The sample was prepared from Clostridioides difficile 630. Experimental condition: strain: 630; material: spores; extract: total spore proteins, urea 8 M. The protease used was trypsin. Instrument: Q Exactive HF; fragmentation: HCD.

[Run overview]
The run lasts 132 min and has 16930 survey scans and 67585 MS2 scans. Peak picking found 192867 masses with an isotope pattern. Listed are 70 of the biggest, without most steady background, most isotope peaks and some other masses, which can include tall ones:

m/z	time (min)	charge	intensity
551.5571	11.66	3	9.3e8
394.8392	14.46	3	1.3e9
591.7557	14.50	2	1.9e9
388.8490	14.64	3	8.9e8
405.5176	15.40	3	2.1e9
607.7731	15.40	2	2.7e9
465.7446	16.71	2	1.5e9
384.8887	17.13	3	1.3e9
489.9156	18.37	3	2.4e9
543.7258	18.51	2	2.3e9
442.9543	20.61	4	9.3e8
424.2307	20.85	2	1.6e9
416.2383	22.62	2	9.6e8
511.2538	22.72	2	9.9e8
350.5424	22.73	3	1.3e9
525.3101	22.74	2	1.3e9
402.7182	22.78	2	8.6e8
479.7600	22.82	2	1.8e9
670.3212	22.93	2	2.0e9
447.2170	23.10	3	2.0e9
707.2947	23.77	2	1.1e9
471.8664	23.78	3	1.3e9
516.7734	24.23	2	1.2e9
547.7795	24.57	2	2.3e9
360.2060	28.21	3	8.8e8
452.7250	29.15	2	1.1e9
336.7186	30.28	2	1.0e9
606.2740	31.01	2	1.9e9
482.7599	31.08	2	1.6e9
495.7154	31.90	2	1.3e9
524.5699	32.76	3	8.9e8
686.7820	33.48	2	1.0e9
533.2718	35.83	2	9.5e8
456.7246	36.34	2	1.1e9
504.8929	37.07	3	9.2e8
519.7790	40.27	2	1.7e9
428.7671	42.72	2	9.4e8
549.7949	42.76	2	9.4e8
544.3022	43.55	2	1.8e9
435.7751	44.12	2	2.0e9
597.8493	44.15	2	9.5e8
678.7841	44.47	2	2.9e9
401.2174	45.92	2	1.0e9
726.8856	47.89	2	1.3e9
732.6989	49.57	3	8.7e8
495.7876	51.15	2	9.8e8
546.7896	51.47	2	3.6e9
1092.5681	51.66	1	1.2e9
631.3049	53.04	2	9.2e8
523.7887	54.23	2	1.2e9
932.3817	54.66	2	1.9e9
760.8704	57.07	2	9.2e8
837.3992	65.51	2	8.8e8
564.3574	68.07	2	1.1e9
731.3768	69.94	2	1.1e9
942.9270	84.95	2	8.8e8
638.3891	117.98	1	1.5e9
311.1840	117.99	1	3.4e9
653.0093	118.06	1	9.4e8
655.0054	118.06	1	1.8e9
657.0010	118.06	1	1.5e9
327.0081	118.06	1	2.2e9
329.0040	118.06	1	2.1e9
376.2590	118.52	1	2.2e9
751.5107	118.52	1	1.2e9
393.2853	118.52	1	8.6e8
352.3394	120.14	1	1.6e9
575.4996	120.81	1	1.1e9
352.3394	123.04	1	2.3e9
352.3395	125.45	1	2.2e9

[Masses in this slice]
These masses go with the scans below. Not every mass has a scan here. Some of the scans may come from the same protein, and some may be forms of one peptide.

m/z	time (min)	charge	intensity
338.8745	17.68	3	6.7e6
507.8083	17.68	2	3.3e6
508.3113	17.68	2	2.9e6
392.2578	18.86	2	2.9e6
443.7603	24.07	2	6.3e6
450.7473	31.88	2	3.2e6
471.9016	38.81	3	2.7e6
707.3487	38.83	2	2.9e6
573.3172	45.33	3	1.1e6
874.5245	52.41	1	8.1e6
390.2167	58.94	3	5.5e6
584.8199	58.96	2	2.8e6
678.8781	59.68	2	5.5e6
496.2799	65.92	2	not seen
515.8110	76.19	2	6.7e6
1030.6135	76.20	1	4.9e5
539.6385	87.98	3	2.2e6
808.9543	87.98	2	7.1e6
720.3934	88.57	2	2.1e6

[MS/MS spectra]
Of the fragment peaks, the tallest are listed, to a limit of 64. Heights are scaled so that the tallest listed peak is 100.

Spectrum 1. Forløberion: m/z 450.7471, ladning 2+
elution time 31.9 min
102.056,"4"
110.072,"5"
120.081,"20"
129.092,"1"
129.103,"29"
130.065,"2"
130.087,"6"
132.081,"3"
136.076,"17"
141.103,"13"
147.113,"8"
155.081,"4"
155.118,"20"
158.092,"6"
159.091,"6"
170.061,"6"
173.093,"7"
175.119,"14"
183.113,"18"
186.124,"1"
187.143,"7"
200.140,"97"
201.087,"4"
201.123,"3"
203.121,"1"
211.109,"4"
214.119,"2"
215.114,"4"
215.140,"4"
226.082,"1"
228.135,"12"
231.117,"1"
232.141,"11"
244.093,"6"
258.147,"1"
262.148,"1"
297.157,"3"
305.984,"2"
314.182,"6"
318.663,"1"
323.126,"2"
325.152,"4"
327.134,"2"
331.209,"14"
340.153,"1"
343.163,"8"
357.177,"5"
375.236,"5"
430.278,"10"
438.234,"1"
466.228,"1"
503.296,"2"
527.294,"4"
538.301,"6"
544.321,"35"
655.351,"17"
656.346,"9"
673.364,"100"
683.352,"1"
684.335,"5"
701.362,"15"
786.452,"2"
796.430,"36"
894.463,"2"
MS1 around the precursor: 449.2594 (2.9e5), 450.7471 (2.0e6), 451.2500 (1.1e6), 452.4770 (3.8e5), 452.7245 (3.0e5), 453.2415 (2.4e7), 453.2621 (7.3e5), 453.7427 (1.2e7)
Rank 1: NIENVVGR, probability 0.99
Protein: GTPase HflX (hflX, Q189Y8)
Ions assigned:
102.056	immonium E
158.092	y1-NH3
175.119	y1
186.124	internal NV-CO
200.140	a2
211.109	b2-NH3
214.119	internal NV
215.114	y2-NH3
226.082	internal EN-H2O
228.135	b2
232.141	y2
244.093	internal EN
314.182	y3-NH3
325.152	internal ENV-H2O
331.209	y3
340.153	b3-NH3
343.163	internal ENV
357.177	b3
430.278	y4
527.294	y5-NH3
544.321	y5
655.351	y6-H2O
673.364	y6
786.452	y7

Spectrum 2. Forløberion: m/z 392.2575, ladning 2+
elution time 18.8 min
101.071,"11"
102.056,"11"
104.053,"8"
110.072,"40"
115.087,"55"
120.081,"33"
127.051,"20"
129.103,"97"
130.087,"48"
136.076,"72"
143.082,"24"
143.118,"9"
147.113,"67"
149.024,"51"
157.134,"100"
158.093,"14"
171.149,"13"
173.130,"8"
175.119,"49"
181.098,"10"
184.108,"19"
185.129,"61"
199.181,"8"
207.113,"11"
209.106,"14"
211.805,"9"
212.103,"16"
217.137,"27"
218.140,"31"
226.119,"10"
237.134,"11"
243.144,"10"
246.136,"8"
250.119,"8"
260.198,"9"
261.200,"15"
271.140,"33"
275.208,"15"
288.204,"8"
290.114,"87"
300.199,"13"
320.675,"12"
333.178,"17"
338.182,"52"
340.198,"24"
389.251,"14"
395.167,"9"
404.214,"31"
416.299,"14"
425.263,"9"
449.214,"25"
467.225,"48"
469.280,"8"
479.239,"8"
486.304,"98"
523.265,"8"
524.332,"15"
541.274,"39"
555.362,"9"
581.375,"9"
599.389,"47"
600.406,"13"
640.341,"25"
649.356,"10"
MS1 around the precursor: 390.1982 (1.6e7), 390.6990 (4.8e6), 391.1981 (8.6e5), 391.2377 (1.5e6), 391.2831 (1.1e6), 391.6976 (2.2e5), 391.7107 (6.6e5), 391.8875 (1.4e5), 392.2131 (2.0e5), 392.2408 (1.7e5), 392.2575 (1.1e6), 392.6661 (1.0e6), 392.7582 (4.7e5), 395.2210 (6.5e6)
Rank 1: ALLPNKK, probability 0.90
Protein: GTPase HflX (hflX, Q189Y8)
Ions assigned:
129.103	y1-H2O
130.087	y1-NH3
147.113	y1
157.134	a2
185.129	b2
275.208	y2
300.199	y5++
340.198	internal PNK
389.251	y3
469.280	y4-NH3
486.304	y4
599.389	y5

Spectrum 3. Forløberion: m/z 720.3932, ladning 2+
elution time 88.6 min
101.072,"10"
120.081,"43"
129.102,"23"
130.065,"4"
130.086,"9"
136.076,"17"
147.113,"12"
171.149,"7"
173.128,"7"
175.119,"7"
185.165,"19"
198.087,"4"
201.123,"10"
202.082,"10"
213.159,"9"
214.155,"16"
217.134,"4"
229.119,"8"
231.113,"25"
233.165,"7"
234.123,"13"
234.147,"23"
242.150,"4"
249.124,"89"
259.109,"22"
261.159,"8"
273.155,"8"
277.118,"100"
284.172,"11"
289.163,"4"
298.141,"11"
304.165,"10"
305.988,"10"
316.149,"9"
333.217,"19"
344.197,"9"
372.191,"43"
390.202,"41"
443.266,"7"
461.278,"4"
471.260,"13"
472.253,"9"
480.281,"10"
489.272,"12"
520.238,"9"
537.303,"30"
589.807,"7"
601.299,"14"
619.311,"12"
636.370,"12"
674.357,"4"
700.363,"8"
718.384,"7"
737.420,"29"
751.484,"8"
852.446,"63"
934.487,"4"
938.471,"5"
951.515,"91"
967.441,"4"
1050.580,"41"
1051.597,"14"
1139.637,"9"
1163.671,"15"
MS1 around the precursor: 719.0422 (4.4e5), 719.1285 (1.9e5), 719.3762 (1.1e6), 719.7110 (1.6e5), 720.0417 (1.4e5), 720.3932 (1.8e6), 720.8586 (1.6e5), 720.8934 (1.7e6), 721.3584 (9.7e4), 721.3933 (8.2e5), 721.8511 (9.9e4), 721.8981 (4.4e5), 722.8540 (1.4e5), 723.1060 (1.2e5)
Rank 1: EFLVVDTVGFVSK, probability 0.99
Protein: GTPase HflX (hflX, Q189Y8)
Ions assigned:
120.081	immonium F
129.102	y1-H2O
130.086	y1-NH3
147.113	y1
173.128	internal TV-CO
185.165	internal LV-CO
201.123	internal TV
213.159	internal LV
233.165	internal FL-CO
234.147	y2
249.124	a2
259.109	b2-H2O
261.159	internal FL
277.118	b2
298.141	internal VDT-H2O
304.165	internal VGF
316.149	internal VDT
333.217	y3
372.191	b3-H2O
390.202	b3
461.278	a4
471.260	b4-H2O
480.281	y4
489.272	b4
537.303	y5
636.370	y6
737.420	y7
852.446	y8
934.487	y9-NH3
951.515	y9
1050.580	y10
1163.671	y11

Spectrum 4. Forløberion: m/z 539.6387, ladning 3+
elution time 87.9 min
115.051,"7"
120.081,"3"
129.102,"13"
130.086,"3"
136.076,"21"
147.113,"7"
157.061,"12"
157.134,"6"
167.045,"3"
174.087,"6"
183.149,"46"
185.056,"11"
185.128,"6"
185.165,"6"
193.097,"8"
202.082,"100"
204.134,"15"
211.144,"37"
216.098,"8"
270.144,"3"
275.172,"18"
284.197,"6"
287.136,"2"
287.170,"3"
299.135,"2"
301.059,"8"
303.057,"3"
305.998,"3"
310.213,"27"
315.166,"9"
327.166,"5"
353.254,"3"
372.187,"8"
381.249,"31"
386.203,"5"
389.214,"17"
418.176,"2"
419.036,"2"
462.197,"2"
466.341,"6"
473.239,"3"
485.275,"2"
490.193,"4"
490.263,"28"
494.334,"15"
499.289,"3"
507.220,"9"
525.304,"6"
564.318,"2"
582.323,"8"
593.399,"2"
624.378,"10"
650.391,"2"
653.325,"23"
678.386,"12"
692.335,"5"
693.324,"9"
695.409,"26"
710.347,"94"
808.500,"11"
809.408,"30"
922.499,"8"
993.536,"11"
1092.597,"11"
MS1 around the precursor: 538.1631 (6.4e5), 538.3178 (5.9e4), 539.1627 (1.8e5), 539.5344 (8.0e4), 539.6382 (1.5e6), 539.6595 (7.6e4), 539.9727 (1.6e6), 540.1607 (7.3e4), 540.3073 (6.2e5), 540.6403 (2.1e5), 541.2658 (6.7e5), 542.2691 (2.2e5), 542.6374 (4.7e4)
Rank 1: SNIPIVALVGYTNAGK, probability 0.99
Protein: GTPase HflX (hflX, Q189Y8)
Ions assigned:
129.102	y1-H2O
130.086	y1-NH3
136.076	immonium Y
147.113	y1
157.134	internal AL-CO
174.087	a2
183.149	internal IP-CO
185.056	b2-NH3
185.128	internal AL
202.082	b2
204.134	y2
211.144	internal IP
216.098	internal TN
275.172	y3
284.197	internal IVA
287.136	internal TNA
287.170	a3
310.213	internal PIV
315.166	b3
327.166	y6++
372.187	y4-NH3
381.249	internal PIVA
389.214	y4
473.239	y5-NH3
490.263	y5
494.334	internal PIVAL
525.304	b5
593.399	internal PIVALV
624.378	b6
653.325	y6
678.386	b7-NH3
692.335	y7-H2O
693.324	y7-NH3
695.409	b7
710.347	y7
808.500	b8
809.408	y8
922.499	y9
993.536	y10
1092.597	y11

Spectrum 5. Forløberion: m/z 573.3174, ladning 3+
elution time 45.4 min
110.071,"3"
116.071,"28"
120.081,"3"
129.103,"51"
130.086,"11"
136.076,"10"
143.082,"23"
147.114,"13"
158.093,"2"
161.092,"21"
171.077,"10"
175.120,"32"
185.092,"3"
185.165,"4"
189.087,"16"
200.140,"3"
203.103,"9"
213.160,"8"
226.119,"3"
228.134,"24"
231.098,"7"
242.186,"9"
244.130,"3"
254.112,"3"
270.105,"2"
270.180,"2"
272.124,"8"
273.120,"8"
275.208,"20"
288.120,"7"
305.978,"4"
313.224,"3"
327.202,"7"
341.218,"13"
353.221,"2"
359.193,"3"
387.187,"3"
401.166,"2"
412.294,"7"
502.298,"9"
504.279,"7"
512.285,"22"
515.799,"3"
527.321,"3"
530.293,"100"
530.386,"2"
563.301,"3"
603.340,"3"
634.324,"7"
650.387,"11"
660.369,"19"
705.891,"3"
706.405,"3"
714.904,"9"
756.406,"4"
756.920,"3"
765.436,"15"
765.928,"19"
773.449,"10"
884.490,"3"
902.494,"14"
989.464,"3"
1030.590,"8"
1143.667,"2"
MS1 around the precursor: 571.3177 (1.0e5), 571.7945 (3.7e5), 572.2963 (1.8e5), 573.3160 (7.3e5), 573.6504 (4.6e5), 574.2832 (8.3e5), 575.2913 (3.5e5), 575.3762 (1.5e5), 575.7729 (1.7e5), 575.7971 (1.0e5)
Rank 1: STTEGVLKELGVNDKK, probability 0.99
Protein: GTPase HflX (hflX, Q189Y8)
Ions assigned:
129.103	y1-H2O
130.086	y1-NH3
147.114	y1
161.092	a2
171.077	b2-H2O
189.087	b2
244.130	y4-NH3++
270.180	internal GVL
272.124	b3-H2O
275.208	y2
288.120	internal TEG
387.187	internal TEGV
401.166	b4-H2O
504.279	y4
515.799	y9++
603.340	y5
650.387	y12++
660.369	y6
714.904	y13++
756.920	y14-NH3++
765.436	y14++
773.449	y7
884.490	y8-H2O
902.494	y8
1030.590	y9
1143.667	y10

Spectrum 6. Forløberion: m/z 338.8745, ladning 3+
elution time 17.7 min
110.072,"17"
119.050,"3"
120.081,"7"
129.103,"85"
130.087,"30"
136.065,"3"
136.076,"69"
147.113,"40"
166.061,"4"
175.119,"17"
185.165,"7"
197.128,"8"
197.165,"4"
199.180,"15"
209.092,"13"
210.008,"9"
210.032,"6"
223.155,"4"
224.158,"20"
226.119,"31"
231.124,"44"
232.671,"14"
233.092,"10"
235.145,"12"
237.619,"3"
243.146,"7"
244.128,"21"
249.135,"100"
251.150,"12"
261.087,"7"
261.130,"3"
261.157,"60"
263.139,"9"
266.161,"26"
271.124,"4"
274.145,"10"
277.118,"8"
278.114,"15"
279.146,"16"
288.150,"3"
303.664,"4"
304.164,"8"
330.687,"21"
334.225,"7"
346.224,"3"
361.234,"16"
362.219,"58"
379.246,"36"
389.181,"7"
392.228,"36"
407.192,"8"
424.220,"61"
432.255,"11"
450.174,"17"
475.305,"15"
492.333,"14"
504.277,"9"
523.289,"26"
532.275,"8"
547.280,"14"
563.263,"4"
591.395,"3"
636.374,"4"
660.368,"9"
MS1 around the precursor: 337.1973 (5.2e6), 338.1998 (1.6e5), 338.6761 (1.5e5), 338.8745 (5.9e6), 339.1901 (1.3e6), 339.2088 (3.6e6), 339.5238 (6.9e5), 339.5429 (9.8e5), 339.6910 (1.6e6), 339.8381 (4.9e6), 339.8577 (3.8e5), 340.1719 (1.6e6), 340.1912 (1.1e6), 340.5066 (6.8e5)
Rank 1: KHILVYNK, probability 0.99
Protein: GTPase HflX (hflX, Q189Y8)
Ions assigned:
110.072	immonium H
129.103	y1-H2O
130.087	y1-NH3
136.076	immonium Y
147.113	y1
223.155	internal HI-CO
235.145	internal VY-CO
243.146	y2-H2O
244.128	y2-NH3
249.135	b2-NH3
251.150	internal HI
261.157	y2
263.139	internal VY
266.161	b2
278.114	internal YN
361.234	b3-H2O
362.219	b3-NH3
379.246	b3
407.192	y3-NH3
424.220	y3
475.305	b4-NH3
492.333	b4
523.289	y4
591.395	b5
636.374	y5

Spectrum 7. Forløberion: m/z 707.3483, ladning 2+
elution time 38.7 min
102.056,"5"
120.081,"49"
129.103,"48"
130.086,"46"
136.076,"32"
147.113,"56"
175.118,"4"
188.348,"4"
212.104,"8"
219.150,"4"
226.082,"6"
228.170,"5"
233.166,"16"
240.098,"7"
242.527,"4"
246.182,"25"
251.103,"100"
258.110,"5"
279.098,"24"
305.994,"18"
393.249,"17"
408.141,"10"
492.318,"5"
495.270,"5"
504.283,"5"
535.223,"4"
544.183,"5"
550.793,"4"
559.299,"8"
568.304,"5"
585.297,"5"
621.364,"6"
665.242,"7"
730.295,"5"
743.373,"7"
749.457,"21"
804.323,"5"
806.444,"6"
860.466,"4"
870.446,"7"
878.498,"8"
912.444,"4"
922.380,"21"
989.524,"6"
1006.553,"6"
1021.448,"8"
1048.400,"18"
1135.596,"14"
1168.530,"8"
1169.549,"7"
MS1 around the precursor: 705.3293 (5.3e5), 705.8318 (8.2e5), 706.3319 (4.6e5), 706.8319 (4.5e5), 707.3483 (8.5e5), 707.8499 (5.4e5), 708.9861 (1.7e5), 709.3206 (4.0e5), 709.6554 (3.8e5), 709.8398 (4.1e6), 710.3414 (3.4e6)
Rank 1: DYEQEKEVFVK, probability 0.99
Protein: GTPase HflX (hflX, Q189Y8)
Ions assigned:
102.056	immonium E
120.081	immonium F
129.103	y1-H2O
130.086	y1-NH3
136.076	immonium Y
147.113	y1
228.170	y2-H2O
240.098	internal EQ-H2O
246.182	y2
251.103	a2
258.110	internal EQ
279.098	b2
393.249	y3
408.141	b3
492.318	y4
495.270	y8-NH3++
504.283	internal KEVF
559.299	y9-H2O++
568.304	y9++
621.364	y5
665.242	b5
749.457	y6
878.498	y7
922.380	b7
989.524	y8-NH3
1006.553	y8
1021.448	b8
1135.596	y9

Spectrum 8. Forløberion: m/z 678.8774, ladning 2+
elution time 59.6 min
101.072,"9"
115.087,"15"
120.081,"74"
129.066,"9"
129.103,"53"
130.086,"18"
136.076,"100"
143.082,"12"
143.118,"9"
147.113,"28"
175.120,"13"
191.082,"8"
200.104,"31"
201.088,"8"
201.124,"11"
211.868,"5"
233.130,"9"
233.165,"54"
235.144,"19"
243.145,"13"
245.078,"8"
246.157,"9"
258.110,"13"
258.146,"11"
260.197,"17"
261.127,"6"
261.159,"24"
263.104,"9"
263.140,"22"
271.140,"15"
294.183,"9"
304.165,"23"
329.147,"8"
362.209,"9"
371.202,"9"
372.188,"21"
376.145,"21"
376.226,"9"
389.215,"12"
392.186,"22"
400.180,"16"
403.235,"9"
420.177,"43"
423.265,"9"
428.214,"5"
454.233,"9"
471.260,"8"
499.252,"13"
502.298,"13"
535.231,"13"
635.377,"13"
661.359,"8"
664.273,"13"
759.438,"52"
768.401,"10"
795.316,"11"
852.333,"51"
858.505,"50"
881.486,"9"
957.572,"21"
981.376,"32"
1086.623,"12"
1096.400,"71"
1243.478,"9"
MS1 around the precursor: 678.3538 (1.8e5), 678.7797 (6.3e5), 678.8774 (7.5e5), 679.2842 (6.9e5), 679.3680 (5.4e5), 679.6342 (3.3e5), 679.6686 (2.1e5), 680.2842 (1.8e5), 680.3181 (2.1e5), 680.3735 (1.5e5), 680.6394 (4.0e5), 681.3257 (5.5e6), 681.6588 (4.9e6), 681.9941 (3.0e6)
Rank 1: AAGAEVVGSLIQNK, probability 0.99
Protein: GTPase HflX (hflX, Q189Y8)
Ions assigned:
101.072	immonium Q
115.087	a2
129.103	y1-H2O
130.086	y1-NH3
143.082	b2
147.113	y1
200.104	b3
243.145	y2-H2O
258.110	internal GAE
258.146	internal GSL
261.159	y2
271.140	b4
329.147	internal AGAE
371.202	y3-H2O
372.188	y3-NH3
389.215	y3
400.180	b5
471.260	a6
499.252	b6
502.298	y4
759.438	y7
858.505	y8
957.572	y9
1086.623	y10
Probable second peptide in the scan: LFDEGMEC[Carbamidomethyl]EAR, charge 2, m/z 678.78; its peaks: y1 175.120, y2 246.157, y4 535.231, y5 664.273, y6 795.316, y7 852.333, y8 981.376, y9 1096.400, y10 1243.478

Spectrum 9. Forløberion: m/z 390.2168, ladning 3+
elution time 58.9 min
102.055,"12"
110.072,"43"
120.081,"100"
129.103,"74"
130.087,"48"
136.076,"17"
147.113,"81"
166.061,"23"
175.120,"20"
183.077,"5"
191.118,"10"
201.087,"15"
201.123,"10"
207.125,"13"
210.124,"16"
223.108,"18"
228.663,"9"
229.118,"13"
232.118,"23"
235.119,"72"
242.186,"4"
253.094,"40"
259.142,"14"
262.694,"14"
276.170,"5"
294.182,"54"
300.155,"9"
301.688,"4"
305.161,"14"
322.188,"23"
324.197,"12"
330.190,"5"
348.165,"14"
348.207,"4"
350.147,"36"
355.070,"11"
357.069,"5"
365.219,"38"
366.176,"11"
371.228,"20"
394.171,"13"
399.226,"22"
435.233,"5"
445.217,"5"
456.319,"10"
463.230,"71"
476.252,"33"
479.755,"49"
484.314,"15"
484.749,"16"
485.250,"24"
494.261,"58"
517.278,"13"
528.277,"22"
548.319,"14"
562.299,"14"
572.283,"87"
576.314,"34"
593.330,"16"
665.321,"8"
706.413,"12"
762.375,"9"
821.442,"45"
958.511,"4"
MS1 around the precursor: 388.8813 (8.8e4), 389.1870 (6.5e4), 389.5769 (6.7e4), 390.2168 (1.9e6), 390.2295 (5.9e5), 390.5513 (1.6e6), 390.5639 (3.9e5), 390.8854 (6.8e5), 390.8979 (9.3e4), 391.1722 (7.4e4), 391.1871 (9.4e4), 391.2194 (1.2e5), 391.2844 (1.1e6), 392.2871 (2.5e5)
Rank 1: LPHDLVEAFK, probability 0.99
Protein: GTPase HflX (hflX, Q189Y8)
Ions assigned:
102.055	immonium E
110.072	immonium H
120.081	immonium F
129.103	y1-H2O
130.087	y1-NH3
147.113	y1
183.077	internal EA-H2O
201.087	internal EA
201.123	internal DL-CO
207.125	internal PH-CO
229.118	internal DL
232.118	b4++
235.119	internal PH
253.094	internal HD
276.170	y2-H2O
294.182	y2
300.155	internal VEA
330.190	b3-H2O
348.207	b3
350.147	internal PHD
365.219	y3
366.176	internal HDL
435.233	a4
445.217	b4-H2O
463.230	b4
476.252	y4-H2O
479.755	y8++
494.261	y4
528.277	y9++
548.319	a5
562.299	internal PHDLV
576.314	b5
593.330	y5
706.413	y6
821.442	y7
Probable second peptide in the scan: IKEIISYFR, charge 3, m/z 390.23; its peaks: y1 175.120, b2 242.186, y2 322.188, b3 371.228, b4 484.314, y3 485.250, y4 572.283

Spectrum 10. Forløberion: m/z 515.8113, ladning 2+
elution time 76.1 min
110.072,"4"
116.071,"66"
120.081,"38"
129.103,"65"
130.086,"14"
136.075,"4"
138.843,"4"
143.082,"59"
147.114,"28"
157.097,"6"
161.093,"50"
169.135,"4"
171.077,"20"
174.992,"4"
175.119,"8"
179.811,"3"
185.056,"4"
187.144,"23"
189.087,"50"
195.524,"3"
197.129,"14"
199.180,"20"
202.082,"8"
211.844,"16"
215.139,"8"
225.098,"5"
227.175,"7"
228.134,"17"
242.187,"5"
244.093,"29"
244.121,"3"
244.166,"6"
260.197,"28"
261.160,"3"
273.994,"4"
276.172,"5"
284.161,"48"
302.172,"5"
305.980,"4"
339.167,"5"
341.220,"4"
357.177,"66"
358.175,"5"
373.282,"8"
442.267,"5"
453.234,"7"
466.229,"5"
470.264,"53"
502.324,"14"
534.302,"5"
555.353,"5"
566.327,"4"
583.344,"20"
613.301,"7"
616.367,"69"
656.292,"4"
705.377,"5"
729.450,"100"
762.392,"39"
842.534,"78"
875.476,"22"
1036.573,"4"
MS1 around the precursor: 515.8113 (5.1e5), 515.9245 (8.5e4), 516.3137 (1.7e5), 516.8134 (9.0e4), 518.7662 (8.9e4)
Rank 1: STLLNELIK, probability 0.99
Protein: GTPase HflX (hflX, Q189Y8)
Ions assigned:
129.103	y1-H2O
130.086	y1-NH3
147.114	y1
161.093	a2
171.077	b2-H2O
187.144	internal TL-CO
189.087	b2
197.129	internal TL-H2O
199.180	internal LL-CO
215.139	internal TL
227.175	internal LL
228.134	internal LN
242.187	y2-H2O
244.093	internal NE
260.197	y2
284.161	b3-H2O
302.172	b3
339.167	internal LNE-H2O
341.220	internal LLN
357.177	internal LNE
373.282	y3
442.267	internal TLLN
470.264	internal LLNE
502.324	y4
616.367	y5
729.450	y6
842.534	y7

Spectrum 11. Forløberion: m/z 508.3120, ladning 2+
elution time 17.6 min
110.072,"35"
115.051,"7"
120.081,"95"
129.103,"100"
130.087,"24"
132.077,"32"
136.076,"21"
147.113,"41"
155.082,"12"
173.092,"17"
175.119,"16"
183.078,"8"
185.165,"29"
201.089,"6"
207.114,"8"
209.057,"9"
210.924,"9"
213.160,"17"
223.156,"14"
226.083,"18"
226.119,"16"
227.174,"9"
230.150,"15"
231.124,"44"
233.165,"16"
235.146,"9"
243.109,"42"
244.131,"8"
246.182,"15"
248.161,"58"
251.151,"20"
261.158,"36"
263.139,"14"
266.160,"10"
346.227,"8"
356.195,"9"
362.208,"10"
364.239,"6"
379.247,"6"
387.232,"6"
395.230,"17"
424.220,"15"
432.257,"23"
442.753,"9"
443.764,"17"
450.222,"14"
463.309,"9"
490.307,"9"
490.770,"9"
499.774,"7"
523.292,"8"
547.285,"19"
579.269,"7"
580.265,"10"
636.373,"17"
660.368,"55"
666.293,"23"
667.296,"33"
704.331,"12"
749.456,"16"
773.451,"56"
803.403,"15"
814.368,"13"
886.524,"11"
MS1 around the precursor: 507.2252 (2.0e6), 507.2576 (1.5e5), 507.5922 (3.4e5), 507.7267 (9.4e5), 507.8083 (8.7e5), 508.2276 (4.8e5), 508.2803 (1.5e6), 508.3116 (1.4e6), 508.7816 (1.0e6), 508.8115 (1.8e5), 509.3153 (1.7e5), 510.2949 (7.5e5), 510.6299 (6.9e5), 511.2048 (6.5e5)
Rank 1: KHILVYNK isolated at M+1, probability 0.99
Protein: GTPase HflX (hflX, Q189Y8)
Ions assigned:
110.072	immonium H
129.103	y1-H2O
130.087	y1-NH3
136.076	immonium Y
147.113	y1
244.131	y2-NH3
261.158	y2
266.160	b2
379.247	b3
424.220	y3
443.764	y7++
523.292	y4
636.373	y5
749.456	y6
886.524	y7

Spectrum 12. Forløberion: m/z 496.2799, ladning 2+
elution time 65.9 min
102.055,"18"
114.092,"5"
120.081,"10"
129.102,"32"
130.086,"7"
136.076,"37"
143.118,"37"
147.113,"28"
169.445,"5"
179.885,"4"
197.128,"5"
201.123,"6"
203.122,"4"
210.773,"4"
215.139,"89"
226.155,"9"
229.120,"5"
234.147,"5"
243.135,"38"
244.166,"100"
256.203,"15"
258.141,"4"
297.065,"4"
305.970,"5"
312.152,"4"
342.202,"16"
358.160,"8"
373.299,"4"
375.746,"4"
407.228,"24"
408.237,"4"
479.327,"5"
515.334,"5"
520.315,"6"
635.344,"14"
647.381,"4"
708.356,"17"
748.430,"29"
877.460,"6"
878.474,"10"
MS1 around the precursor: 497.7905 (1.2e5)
Rank 1: LELDIYPK isolated at M+1, probability 0.99
Protein: GTPase HflX (hflX, Q189Y8)
Ions assigned:
102.055	immonium E
129.102	y1-H2O
130.086	y1-NH3
136.076	immonium Y
147.113	y1
201.123	internal LD-CO
215.139	a2
226.155	y2-H2O
229.120	internal LD
243.135	b2
244.166	y2
342.202	internal LDI
358.160	internal ELD
407.228	y3
520.315	y4
635.344	y5
748.430	y6
877.460	y7

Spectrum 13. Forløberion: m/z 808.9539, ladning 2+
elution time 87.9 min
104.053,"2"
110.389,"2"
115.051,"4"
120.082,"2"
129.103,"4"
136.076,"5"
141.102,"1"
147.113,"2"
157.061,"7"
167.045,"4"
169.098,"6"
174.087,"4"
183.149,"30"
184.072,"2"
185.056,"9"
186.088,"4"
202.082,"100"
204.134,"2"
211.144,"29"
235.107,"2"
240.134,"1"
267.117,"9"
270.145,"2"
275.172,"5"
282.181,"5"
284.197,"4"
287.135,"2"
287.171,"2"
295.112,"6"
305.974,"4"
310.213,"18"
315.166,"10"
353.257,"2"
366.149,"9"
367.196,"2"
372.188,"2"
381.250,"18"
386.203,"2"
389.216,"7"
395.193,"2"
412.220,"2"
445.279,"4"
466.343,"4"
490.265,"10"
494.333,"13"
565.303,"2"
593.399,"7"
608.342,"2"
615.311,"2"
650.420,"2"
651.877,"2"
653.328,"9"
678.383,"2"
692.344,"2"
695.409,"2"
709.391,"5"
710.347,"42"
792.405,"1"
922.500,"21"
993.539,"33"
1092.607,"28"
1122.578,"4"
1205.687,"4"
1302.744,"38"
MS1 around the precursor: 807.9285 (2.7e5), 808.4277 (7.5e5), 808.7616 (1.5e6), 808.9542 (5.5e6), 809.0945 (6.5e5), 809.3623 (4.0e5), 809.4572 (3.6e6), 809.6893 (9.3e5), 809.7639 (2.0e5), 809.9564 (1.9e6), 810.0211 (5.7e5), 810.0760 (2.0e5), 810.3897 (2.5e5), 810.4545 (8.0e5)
The same neutral mass as scan 4, in a different charge state and at about the same time. The peaks in common include that scan's y3, y4, y5, y6, y7, y9, y10 and y11.
Rank 1: SNIPIVALVGYTNAGK, probability 0.99
Protein: GTPase HflX (hflX, Q189Y8)
Ions assigned:
129.103	y1-H2O
136.076	immonium Y
147.113	y1
174.087	a2
183.149	internal IP-CO
184.072	b2-H2O
185.056	b2-NH3
186.088	internal NA
202.082	b2
204.134	y2
211.144	internal IP
275.172	y3
284.197	internal IVA
287.135	internal TNA
287.171	a3
310.213	internal PIV
315.166	b3
372.188	y4-NH3
381.250	internal PIVA
389.216	y4
395.193	b4-NH3
412.220	b4
490.265	y5
494.333	internal PIVAL
593.399	internal PIVALV
651.877	y13++
653.328	y6
678.383	b7-NH3
692.344	y7-H2O
695.409	b7
710.347	y7
922.500	y9
993.539	y10
1092.607	y11
1205.687	y12
1302.744	y13

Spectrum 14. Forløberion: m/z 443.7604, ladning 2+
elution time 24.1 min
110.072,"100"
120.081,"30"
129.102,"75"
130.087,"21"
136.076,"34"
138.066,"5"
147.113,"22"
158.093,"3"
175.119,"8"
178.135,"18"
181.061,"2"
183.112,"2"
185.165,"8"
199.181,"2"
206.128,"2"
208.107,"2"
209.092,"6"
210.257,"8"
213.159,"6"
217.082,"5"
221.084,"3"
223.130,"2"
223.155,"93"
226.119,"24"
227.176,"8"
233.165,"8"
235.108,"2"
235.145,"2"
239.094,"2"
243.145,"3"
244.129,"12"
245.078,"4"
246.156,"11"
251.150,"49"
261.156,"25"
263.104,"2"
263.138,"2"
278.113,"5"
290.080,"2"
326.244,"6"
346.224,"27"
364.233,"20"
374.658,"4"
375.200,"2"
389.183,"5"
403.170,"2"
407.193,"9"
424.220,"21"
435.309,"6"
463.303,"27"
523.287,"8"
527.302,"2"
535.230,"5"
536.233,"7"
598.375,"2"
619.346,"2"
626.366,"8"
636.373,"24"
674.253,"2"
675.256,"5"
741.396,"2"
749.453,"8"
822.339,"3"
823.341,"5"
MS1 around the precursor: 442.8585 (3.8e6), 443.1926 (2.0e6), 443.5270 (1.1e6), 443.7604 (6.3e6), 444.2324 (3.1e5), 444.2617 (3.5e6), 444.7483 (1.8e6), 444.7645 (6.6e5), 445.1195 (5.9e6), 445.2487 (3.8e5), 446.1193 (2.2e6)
Relative to scan 6, the neutral mass is about 128.10 Da lighter. Shared peaks include that scan's y1, y2, y3, y4 and y5. Shifted by that mass: scan 6's b3 to 251.150 (b2 here), b4 to 364.233 (b3 here), b5 to 463.303 (b4 here).
Rank 1: HILVYNK, probability 0.99
Protein: GTPase HflX (hflX, Q189Y8)
Ions assigned:
110.072	immonium H
129.102	y1-H2O
130.087	y1-NH3
136.076	immonium Y
147.113	y1
185.165	internal LV-CO
199.181	internal IL-CO
213.159	internal LV
223.155	a2
227.176	internal IL
235.145	internal VY-CO
243.145	y2-H2O
244.129	y2-NH3
251.150	b2
261.156	y2
263.138	internal VY
278.113	internal YN
326.244	internal ILV
346.224	b3-H2O
364.233	b3
407.193	y3-NH3
424.220	y3
435.309	a4
463.303	b4
523.287	y4
598.375	a5
619.346	y5-NH3
626.366	b5
636.373	y5
749.453	y6

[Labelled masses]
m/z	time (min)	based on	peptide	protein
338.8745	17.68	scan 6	KHILVYNK	hflX
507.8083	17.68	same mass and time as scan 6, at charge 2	KHILVYNK	hflX
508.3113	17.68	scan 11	KHILVYNK isolated at M+1	hflX
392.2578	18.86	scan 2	ALLPNKK	hflX
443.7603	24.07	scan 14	HILVYNK	hflX
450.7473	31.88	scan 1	NIENVVGR	hflX
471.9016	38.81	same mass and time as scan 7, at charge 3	DYEQEKEVFVK	hflX
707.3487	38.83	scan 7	DYEQEKEVFVK	hflX
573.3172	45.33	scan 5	STTEGVLKELGVNDKK	hflX
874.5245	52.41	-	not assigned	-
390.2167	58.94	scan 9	LPHDLVEAFK	hflX
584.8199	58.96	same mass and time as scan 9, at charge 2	LPHDLVEAFK	hflX
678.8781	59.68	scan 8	AAGAEVVGSLIQNK	hflX
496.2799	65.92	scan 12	LELDIYPK isolated at M+1	hflX
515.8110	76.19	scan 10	STLLNELIK	hflX
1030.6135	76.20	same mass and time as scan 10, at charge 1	STLLNELIK	hflX
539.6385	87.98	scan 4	SNIPIVALVGYTNAGK	hflX
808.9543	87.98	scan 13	SNIPIVALVGYTNAGK	hflX
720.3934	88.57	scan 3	EFLVVDTVGFVSK	hflX

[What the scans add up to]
- Scans 1, 2, 3, 4, 5, 6, 7, 8, 9, 10, 11, 12, 13 and 14: 12 peptides of GTPase HflX (hflX, Q189Y8). These scans cover residues 40-53, 95-102, 199-223, 227-237, 251-280, 308-330 and 334-341 of its 427 residues.